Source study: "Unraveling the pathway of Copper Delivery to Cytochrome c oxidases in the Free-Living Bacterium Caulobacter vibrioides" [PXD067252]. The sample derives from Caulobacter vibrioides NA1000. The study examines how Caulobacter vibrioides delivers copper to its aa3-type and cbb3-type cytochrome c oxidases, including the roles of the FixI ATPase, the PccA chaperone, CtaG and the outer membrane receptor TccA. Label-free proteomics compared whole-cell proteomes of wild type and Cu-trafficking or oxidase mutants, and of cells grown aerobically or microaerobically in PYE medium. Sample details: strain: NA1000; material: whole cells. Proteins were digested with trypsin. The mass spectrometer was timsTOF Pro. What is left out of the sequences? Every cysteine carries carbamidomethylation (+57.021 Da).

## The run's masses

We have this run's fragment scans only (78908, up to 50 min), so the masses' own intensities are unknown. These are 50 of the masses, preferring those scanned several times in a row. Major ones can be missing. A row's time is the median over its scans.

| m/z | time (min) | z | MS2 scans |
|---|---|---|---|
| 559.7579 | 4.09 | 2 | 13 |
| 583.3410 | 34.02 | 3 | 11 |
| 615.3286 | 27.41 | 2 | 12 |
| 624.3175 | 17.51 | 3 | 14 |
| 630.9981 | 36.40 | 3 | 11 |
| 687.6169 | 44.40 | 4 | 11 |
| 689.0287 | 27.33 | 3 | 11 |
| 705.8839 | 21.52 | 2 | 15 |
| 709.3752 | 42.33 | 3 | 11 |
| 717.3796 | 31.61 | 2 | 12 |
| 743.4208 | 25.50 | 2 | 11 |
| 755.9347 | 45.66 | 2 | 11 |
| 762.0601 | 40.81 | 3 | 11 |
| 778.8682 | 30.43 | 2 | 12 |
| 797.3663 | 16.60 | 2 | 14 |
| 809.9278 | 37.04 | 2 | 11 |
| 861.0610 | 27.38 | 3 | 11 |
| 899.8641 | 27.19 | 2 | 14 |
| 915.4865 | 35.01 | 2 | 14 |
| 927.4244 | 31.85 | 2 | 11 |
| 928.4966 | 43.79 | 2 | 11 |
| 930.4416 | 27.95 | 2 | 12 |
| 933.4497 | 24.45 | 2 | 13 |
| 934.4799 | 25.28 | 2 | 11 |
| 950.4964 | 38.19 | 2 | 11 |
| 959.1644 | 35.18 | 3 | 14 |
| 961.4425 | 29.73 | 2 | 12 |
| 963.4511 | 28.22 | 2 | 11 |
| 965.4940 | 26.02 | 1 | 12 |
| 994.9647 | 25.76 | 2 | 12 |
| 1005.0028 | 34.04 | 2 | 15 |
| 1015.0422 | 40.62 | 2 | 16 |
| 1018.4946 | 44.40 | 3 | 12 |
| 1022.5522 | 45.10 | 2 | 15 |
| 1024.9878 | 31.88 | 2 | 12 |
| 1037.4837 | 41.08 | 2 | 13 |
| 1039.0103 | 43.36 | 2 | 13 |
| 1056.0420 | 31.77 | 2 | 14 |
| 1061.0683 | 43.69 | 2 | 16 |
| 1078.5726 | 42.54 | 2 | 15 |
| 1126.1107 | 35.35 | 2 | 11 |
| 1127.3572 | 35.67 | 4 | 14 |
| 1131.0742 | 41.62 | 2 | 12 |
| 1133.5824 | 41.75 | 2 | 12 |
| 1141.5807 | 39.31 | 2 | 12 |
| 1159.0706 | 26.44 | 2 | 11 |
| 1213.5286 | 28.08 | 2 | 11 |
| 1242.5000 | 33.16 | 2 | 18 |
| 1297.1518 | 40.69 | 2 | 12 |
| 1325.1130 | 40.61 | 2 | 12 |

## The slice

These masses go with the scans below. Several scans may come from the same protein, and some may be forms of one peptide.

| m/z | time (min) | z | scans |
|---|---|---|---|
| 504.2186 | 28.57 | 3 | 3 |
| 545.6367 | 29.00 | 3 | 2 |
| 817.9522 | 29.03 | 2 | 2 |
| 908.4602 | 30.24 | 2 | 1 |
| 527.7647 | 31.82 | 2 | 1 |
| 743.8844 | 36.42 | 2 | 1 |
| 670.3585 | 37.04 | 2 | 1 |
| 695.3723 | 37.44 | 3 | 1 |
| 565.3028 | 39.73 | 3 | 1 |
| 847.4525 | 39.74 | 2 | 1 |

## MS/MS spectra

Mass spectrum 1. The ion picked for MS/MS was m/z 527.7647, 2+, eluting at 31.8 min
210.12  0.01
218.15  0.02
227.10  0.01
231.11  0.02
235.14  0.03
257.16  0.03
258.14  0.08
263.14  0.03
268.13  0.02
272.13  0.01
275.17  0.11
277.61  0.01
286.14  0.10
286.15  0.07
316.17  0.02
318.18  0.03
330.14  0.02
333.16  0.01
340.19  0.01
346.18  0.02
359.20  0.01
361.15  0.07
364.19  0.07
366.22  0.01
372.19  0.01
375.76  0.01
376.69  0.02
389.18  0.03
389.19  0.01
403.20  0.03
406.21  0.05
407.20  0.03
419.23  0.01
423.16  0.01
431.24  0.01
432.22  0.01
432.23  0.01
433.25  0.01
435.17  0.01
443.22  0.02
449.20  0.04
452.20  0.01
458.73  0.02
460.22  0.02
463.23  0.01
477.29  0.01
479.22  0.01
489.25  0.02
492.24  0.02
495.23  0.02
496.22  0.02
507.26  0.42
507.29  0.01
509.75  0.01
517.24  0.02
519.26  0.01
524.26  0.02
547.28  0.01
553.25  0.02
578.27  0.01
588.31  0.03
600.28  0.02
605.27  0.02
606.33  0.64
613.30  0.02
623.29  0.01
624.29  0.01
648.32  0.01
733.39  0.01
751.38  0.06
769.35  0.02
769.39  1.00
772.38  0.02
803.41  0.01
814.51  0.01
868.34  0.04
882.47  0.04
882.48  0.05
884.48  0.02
Possible peptides:
- DGLYVTMGAK | 0.99
Assigned peaks: 218.15 -> y2 | 275.17 -> y3 | 406.21 -> y4 | 507.26 -> y5 | 606.33 -> y6 | 769.39 -> y7 | 882.47 -> y8 | 286.14 -> b3 | 449.20 -> b4 | 257.16 -> y3-H2O | 389.19 -> y4-NH3 | 489.25 -> y5-H2O | 588.31 -> y6-H2O | 751.38 -> y7-H2O | 376.69 -> y7-NH3²⁺ | 268.13 -> b3-H2O | 258.14 -> a3 | 235.14 -> YV-CO internal | 263.14 -> YV internal | 361.15 -> TMGA internal | 364.19 -> YVT internal | 495.23 -> YVTM internal

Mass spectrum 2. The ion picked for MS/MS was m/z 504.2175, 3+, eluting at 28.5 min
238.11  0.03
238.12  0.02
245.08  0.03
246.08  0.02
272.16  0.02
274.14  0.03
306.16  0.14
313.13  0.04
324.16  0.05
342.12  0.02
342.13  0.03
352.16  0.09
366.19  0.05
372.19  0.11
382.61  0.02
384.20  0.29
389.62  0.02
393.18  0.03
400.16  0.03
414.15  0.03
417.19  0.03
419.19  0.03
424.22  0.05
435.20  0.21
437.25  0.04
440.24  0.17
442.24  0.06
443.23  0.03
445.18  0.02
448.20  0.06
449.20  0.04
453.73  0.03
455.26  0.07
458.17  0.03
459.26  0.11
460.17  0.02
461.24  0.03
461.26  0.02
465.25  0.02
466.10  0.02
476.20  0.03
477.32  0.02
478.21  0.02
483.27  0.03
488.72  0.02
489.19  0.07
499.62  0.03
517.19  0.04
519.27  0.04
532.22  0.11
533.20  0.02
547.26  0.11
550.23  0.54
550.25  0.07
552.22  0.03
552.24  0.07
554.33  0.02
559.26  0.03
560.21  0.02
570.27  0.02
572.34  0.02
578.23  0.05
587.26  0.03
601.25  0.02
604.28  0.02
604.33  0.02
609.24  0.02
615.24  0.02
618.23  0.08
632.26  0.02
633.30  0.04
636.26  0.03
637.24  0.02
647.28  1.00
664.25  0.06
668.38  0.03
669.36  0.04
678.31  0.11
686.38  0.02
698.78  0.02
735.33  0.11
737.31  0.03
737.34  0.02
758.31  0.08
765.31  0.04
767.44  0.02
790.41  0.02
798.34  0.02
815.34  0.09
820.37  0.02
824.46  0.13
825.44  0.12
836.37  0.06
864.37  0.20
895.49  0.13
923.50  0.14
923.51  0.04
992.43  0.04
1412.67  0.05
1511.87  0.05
Possible peptides:
- VFHYMGEPDEMR | 0.99
Assigned peaks: 306.16 -> y2 | 435.20 -> y3 | 550.23 -> y4 | 647.28 -> y5 | 384.20 -> b3 | 547.26 -> b4 | 274.14 -> b4²⁺ | 678.31 -> b5 | 735.33 -> b6 | 864.37 -> b7 | 417.19 -> y3-H2O | 532.22 -> y4-H2O | 758.31 -> y6-H2O | 815.34 -> y7-H2O | 366.19 -> b3-H2O | 519.27 -> a4 | 836.37 -> a7 | 245.08 -> DE internal | 342.13 -> EPD internal | 448.20 -> FHY internal

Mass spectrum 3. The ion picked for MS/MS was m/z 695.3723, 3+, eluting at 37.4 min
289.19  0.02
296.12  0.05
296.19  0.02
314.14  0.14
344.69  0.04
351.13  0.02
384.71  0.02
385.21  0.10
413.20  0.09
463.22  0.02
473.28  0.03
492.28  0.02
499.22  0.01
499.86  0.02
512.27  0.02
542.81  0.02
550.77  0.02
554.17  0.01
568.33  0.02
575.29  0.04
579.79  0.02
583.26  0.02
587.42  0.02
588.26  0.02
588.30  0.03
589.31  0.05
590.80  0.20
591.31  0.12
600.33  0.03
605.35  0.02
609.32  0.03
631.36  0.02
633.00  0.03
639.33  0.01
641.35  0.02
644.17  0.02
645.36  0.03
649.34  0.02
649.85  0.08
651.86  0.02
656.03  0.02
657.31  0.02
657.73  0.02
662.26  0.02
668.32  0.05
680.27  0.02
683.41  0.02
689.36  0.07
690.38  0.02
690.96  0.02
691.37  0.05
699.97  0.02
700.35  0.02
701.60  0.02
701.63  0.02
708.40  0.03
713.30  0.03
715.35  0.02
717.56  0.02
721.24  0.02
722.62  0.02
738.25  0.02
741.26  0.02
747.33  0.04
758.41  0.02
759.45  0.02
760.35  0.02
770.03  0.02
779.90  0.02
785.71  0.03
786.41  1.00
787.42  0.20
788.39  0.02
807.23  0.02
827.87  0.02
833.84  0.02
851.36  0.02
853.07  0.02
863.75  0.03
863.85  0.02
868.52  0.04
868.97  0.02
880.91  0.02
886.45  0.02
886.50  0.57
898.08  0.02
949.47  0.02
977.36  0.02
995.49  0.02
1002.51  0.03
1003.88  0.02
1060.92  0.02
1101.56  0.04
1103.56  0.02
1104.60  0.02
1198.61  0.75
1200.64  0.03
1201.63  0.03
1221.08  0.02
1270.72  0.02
Possible peptides:
- KFSDIPVVPTDVPTDGQIR | 0.99
Assigned peaks: 473.28 -> y4 | 588.30 -> y5 | 689.36 -> y6 | 786.41 -> y7 | 1101.56 -> y10 | 1198.61 -> y11 | 649.34 -> y12²⁺ | 591.31 -> b5 | 344.69 -> b6²⁺ | 787.42 -> b7 | 886.50 -> b8 | 492.28 -> b9²⁺ | 542.81 -> b10²⁺ | 600.33 -> b11²⁺ | 649.85 -> b12²⁺ | 590.80 -> y11-H2O²⁺ | 641.35 -> b12-NH3²⁺ | 296.12 -> PTD-H2O internal | 314.14 -> PTD internal | 413.20 -> SDIP internal | 463.22 -> FSDI internal | 499.22 -> PTDGQ internal | 609.32 -> PVVPTD internal

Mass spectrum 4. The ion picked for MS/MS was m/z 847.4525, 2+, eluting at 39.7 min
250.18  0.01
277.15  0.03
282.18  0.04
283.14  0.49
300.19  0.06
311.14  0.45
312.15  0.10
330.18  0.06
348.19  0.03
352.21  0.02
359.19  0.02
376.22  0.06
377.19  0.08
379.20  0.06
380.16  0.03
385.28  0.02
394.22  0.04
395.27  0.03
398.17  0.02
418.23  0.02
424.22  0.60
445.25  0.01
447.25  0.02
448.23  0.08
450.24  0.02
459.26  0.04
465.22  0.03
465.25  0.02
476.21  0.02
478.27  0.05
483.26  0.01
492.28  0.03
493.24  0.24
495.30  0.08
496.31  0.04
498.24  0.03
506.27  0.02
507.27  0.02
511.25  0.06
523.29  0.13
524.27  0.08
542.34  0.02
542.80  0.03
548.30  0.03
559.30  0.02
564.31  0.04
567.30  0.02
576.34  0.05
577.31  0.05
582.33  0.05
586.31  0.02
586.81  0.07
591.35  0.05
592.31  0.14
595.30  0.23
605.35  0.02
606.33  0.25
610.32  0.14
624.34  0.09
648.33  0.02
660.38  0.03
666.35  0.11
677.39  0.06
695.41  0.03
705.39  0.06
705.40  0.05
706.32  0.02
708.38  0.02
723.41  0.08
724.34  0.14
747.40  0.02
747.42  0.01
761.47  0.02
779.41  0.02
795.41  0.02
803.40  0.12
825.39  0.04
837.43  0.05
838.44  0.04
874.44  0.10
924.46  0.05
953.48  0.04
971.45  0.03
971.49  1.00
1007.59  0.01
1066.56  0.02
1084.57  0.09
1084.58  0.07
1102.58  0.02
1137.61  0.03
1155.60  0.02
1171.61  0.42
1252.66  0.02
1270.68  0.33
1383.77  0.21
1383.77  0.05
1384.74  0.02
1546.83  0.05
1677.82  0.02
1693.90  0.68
Possible peptides:
- FYLVSLPAHAAFETK | 0.99
Assigned peaks: 524.27 -> y4 | 595.30 -> y5 | 666.35 -> y6 | 803.40 -> y7 | 874.44 -> y8 | 971.49 -> y9 | 1084.58 -> y10 | 1171.61 -> y11 | 586.31 -> y11²⁺ | 1270.68 -> y12 | 1383.77 -> y13 | 1546.83 -> y14 | 311.14 -> b2 | 424.22 -> b3 | 523.29 -> b4 | 610.32 -> b5 | 723.41 -> b6 | 359.19 -> y3-H2O | 648.33 -> y6-H2O | 953.48 -> y9-H2O | 1066.56 -> y10-H2O | 1252.66 -> y12-H2O | 592.31 -> b5-H2O | 705.40 -> b6-H2O | 283.14 -> a2 | 495.30 -> a4 | 695.41 -> a6 | 838.44 -> precursor-H2O²⁺ | 1693.90 -> precursor | 277.15 -> YL internal | 282.18 -> LPA internal | 376.22 -> YLV internal | 377.19 -> PAHA internal | 448.23 -> PAHAA internal

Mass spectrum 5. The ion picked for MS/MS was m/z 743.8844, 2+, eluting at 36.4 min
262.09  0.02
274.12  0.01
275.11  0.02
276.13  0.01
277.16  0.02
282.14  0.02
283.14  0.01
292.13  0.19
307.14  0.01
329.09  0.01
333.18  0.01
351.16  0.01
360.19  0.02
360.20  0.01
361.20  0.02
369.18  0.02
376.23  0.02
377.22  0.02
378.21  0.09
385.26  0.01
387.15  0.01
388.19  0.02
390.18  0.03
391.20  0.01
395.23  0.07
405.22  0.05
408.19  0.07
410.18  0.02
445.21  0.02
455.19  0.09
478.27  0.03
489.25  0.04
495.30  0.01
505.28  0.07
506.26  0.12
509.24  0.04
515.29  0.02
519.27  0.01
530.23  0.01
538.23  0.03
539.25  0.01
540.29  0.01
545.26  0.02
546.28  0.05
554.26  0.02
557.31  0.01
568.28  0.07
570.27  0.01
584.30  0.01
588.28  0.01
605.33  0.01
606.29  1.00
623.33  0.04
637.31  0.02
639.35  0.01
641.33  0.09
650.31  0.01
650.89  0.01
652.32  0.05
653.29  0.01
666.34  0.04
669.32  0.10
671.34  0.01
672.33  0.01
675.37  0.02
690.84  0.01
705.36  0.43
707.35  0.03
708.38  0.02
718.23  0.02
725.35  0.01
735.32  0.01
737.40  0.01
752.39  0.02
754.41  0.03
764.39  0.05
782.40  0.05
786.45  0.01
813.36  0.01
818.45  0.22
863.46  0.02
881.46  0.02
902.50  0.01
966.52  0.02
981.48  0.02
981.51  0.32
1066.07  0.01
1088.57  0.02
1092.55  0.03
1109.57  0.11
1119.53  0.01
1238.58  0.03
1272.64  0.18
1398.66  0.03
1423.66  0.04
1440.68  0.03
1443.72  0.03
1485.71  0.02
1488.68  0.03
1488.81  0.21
Possible peptides:
- TIYQYIVPTTCK | 0.99
Assigned peaks: 307.14 -> y2 | 408.19 -> y3 | 509.24 -> y4 | 606.29 -> y5 | 705.36 -> y6 | 818.45 -> y7 | 981.51 -> y8 | 1109.57 -> y9 | 1272.64 -> y10 | 378.21 -> b3 | 506.26 -> b4 | 669.32 -> b5 | 782.40 -> b6 | 390.18 -> y3-H2O | 588.28 -> y5-H2O | 1092.55 -> y9-NH3 | 546.28 -> y9-H2O²⁺ | 360.20 -> b3-H2O | 764.39 -> b6-H2O | 863.46 -> b7-H2O | 641.33 -> a5 | 754.41 -> a6 | 262.09 -> TC internal | 277.16 -> IY internal | 292.13 -> YQ internal | 405.22 -> IYQ internal | 455.19 -> YQY internal | 568.28 -> IYQY internal

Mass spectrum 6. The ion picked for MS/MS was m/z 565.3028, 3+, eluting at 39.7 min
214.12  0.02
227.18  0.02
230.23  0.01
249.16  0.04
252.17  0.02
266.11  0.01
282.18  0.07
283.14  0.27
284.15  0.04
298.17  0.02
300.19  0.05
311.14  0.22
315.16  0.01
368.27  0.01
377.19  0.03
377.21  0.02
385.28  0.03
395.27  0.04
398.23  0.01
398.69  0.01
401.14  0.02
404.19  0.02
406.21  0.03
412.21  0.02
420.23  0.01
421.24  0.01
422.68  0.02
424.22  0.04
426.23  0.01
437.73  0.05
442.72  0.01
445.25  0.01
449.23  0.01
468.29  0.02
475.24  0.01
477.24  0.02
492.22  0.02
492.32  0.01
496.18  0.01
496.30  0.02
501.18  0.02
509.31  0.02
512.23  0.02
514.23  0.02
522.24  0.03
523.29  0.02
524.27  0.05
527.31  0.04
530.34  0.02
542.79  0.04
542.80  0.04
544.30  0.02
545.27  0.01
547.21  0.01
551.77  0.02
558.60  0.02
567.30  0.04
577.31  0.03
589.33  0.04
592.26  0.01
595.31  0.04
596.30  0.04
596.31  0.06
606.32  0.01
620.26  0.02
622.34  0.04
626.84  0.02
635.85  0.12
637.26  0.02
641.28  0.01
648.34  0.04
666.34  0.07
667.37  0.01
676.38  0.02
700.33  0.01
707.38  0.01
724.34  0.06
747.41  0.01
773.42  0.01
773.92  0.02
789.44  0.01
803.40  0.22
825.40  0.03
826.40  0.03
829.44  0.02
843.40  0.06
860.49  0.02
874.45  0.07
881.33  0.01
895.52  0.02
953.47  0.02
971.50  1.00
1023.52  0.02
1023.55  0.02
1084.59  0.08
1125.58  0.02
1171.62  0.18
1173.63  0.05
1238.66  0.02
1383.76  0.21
Same neutral mass as scan 4, at another charge and at about the same time. The peaks in common include that scan's y5, y6, y7, y8, y9, y10, y11 and y13.
Possible peptides:
- FYLVSLPAHAAFETK | 0.99
Assigned peaks: 377.21 -> y3 | 524.27 -> y4 | 595.31 -> y5 | 666.34 -> y6 | 803.40 -> y7 | 874.45 -> y8 | 437.73 -> y8²⁺ | 971.50 -> y9 | 1084.59 -> y10 | 542.80 -> y10²⁺ | 1171.62 -> y11 | 635.85 -> y12²⁺ | 1383.76 -> y13 | 773.92 -> y14²⁺ | 311.14 -> b2 | 424.22 -> b3 | 523.29 -> b4 | 577.31 -> y5-H2O | 648.34 -> y6-H2O | 953.47 -> y9-H2O | 477.24 -> y9-H2O²⁺ | 626.84 -> y12-H2O²⁺ | 406.21 -> b3-H2O | 283.14 -> a2 | 298.17 -> SLP internal | 300.19 -> LVS internal

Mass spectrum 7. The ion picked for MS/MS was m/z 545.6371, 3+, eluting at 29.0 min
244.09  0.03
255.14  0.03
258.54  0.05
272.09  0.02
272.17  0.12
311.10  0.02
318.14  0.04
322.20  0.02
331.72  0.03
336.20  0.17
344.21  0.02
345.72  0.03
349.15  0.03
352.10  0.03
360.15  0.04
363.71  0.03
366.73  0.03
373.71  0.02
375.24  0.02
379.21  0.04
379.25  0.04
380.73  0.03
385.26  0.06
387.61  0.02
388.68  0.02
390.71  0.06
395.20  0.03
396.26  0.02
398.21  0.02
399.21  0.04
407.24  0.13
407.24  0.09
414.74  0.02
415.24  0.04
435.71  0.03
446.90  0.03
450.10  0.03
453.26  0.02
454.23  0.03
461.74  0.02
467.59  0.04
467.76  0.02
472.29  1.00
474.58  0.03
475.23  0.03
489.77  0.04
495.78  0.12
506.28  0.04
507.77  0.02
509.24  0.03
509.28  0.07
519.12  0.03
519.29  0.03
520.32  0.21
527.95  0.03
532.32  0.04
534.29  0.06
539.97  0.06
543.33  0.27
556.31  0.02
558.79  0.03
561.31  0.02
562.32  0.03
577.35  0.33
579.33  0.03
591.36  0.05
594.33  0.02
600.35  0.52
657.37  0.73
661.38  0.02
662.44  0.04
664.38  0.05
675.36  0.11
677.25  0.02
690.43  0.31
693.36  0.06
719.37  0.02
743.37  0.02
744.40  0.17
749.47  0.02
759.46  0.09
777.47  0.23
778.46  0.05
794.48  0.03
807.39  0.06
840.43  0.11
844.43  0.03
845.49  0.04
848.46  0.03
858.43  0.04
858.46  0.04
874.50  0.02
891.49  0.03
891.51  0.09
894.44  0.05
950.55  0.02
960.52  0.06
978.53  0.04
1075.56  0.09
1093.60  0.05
Possible peptides:
- VVHAIGLSNSGGASIPR | 0.99
Assigned peaks: 272.17 -> y2 | 385.26 -> y3 | 472.29 -> y4 | 543.33 -> y5 | 600.35 -> y6 | 657.37 -> y7 | 744.40 -> y8 | 858.43 -> y9 | 336.20 -> b3 | 407.24 -> b4 | 520.32 -> b5 | 577.35 -> b6 | 690.43 -> b7 | 345.72 -> b7²⁺ | 777.47 -> b8 | 891.51 -> b9 | 978.53 -> b10 | 489.77 -> b10²⁺ | 255.14 -> y2-NH3 | 840.43 -> y9-H2O | 759.46 -> b8-H2O | 960.52 -> b10-H2O | 509.28 -> b11-H2O²⁺ | 1075.56 -> b12-NH3 | 379.25 -> a4 | 662.44 -> a7 | 749.47 -> a8 | 539.97 -> precursor-NH3³⁺ | 379.21 -> HAIG internal

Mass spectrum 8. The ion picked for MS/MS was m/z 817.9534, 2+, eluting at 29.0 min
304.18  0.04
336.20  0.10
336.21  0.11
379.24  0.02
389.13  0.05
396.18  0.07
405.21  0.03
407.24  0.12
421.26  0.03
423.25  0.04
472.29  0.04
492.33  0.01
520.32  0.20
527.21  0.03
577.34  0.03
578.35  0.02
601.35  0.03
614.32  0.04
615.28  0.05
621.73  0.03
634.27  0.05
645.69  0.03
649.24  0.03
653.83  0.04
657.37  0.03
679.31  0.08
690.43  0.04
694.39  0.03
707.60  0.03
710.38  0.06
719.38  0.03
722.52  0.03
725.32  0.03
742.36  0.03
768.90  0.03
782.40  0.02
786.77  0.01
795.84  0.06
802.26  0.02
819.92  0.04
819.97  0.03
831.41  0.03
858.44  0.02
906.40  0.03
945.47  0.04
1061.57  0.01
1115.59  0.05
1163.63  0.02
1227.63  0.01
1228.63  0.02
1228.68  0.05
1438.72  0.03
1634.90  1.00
The same neutral mass as scan 7, in a different charge state and at about the same time. Shared peaks include scan 7's b3, b4, b5, b6, b7, y4, y7 and y9.
Possible peptides:
- VVHAIGLSNSGGASIPR | 0.99
Assigned peaks: 472.29 -> y4 | 657.37 -> y7 | 858.44 -> y9 | 945.47 -> y10 | 1115.59 -> y12 | 1228.68 -> y13 | 336.21 -> b3 | 407.24 -> b4 | 520.32 -> b5 | 577.34 -> b6 | 690.43 -> b7 | 1163.63 -> b13 | 710.38 -> y15-NH3²⁺ | 379.24 -> a4 | 1634.90 -> precursor | 421.26 -> VHAI internal

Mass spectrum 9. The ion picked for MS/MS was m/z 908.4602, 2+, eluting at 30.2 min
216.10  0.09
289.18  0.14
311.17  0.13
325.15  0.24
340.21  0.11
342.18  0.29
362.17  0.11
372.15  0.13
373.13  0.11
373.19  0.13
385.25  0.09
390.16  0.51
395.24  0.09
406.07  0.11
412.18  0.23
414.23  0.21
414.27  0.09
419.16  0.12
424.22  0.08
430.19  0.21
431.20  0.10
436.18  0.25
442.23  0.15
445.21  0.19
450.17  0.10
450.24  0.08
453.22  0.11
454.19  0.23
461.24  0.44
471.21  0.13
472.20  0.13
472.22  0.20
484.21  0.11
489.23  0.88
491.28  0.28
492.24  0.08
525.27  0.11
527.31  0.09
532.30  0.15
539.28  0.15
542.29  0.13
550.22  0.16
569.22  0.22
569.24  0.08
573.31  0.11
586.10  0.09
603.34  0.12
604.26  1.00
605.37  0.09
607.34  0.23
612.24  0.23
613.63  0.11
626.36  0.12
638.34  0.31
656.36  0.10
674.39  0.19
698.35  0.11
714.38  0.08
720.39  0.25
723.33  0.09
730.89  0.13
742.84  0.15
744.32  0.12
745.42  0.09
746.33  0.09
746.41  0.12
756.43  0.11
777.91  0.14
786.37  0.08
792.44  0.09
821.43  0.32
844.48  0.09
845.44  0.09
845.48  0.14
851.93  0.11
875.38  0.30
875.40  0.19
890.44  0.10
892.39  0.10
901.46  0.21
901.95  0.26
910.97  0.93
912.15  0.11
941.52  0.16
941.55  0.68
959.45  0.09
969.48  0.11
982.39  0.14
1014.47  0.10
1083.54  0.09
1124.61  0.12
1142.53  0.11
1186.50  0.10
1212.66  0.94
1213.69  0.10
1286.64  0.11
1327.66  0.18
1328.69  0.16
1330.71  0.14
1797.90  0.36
Possible peptides:
- SSSQVDPSSPVAAAATAAAK | 0.99
Assigned peaks: 289.18 -> y3 | 532.30 -> y6 | 603.34 -> y7 | 674.39 -> y8 | 745.42 -> y9 | 844.48 -> y10 | 941.55 -> y11 | 1212.66 -> y14 | 1327.66 -> y15 | 777.91 -> y17²⁺ | 821.43 -> y18²⁺ | 390.16 -> b4 | 489.23 -> b5 | 604.26 -> b6 | 875.38 -> b9 | 1142.53 -> b12 | 656.36 -> y8-H2O | 414.23 -> y10-NH3²⁺ | 372.15 -> b4-H2O | 373.13 -> b4-NH3 | 471.21 -> b5-H2O | 472.20 -> b5-NH3 | 362.17 -> a4 | 461.24 -> a5

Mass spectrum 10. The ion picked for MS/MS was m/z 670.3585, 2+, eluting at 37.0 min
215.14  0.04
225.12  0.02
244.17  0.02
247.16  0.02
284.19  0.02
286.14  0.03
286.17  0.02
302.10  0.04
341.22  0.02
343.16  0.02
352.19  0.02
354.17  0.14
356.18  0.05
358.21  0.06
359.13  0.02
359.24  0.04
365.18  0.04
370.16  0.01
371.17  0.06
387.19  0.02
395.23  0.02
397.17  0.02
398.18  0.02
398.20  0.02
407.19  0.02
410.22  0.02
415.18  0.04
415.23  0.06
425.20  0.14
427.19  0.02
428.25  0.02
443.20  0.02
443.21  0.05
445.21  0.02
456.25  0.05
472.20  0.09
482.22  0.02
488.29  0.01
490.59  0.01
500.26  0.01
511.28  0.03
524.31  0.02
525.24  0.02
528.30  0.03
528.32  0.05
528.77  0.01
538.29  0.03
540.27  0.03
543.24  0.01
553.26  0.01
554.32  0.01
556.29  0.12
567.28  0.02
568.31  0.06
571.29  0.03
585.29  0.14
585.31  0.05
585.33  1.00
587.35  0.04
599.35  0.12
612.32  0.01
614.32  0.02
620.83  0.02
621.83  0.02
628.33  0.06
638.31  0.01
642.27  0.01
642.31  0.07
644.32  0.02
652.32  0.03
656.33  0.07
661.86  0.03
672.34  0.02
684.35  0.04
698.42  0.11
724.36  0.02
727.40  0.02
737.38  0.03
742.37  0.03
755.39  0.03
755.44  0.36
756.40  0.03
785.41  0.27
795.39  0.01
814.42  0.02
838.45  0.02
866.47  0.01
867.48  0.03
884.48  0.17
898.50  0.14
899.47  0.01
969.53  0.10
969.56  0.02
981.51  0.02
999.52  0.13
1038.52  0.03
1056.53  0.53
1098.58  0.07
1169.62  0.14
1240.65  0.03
Possible peptides:
- VALGDEGIPELAR | 0.90
Assigned peaks: 359.24 -> y3 | 488.29 -> y4 | 585.33 -> y5 | 698.42 -> y6 | 755.44 -> y7 | 884.48 -> y8 | 999.52 -> y9 | 500.26 -> y9²⁺ | 1056.53 -> y10 | 528.77 -> y10²⁺ | 1169.62 -> y11 | 585.31 -> y11²⁺ | 1240.65 -> y12 | 620.83 -> y12²⁺ | 341.22 -> b4 | 456.25 -> b5 | 585.29 -> b6 | 642.31 -> b7 | 755.39 -> b8 | 568.31 -> y5-NH3 | 866.47 -> y8-H2O | 981.51 -> y9-H2O | 1038.52 -> y10-H2O | 612.32 -> y12-NH3²⁺ | 567.28 -> b6-H2O | 737.38 -> b8-H2O | 614.32 -> a7 | 727.40 -> a8 | 661.86 -> precursor-NH3²⁺ | 302.10 -> GDE internal | 415.18 -> LGDE internal
Probably co-isolated: ELEALDAALGNPK, 2+, precursor 670.86. Ions: 244.17 -> y2 | 358.21 -> y3 | 415.23 -> y4 | 443.21 -> b4 | 528.32 -> y5 | 599.35 -> y6 | 742.37 -> b7 | 785.41 -> y8 | 898.50 -> y9 | 969.53 -> y10 | 1098.58 -> y11

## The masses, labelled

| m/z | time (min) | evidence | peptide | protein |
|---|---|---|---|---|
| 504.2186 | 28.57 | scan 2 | VFHYMGEPDEMR | kduI |
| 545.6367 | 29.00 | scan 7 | VVHAIGLSNSGGASIPR | Membrane spanning protein (A0A0H3C508) |
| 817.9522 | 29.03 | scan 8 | VVHAIGLSNSGGASIPR | Membrane spanning protein (A0A0H3C508) |
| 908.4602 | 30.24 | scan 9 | SSSQVDPSSPVAAAATAAAK | Lipoprotein (A0A0H3C6J5) |
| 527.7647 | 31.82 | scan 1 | DGLYVTMGAK | kduI |
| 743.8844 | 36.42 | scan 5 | TIYQYIVPTTCK | kduI |
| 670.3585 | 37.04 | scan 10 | VALGDEGIPELAR | Membrane spanning protein (A0A0H3C508) |
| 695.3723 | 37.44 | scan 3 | KFSDIPVVPTDVPTDGQIR | Lipoprotein (A0A0H3C6J5) |
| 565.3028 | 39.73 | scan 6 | FYLVSLPAHAAFETK | kduI |
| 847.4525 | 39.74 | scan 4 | FYLVSLPAHAAFETK | kduI |

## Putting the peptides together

- Scans 1, 2, 4, 5 and 6: 4 peptides of 4-deoxy-L-threo-5-hexosulose-uronate ketol-isomerase (kduI, B8H5V5). These scans cover residues 105-114, 127-141, 163-174 and 217-228 of its 279 residues.
- Scans 3 and 9: 2 peptides of Lipoprotein (CCNA_01445, A0A0H3C6J5). These scans cover residues 29-48 and 55-73 of its 146 residues.
- Scans 7, 8 and 10: 2 peptides of Membrane spanning protein (CCNA_00312, A0A0H3C508). These scans cover residues 37-49 and 93-109 of its 133 residues.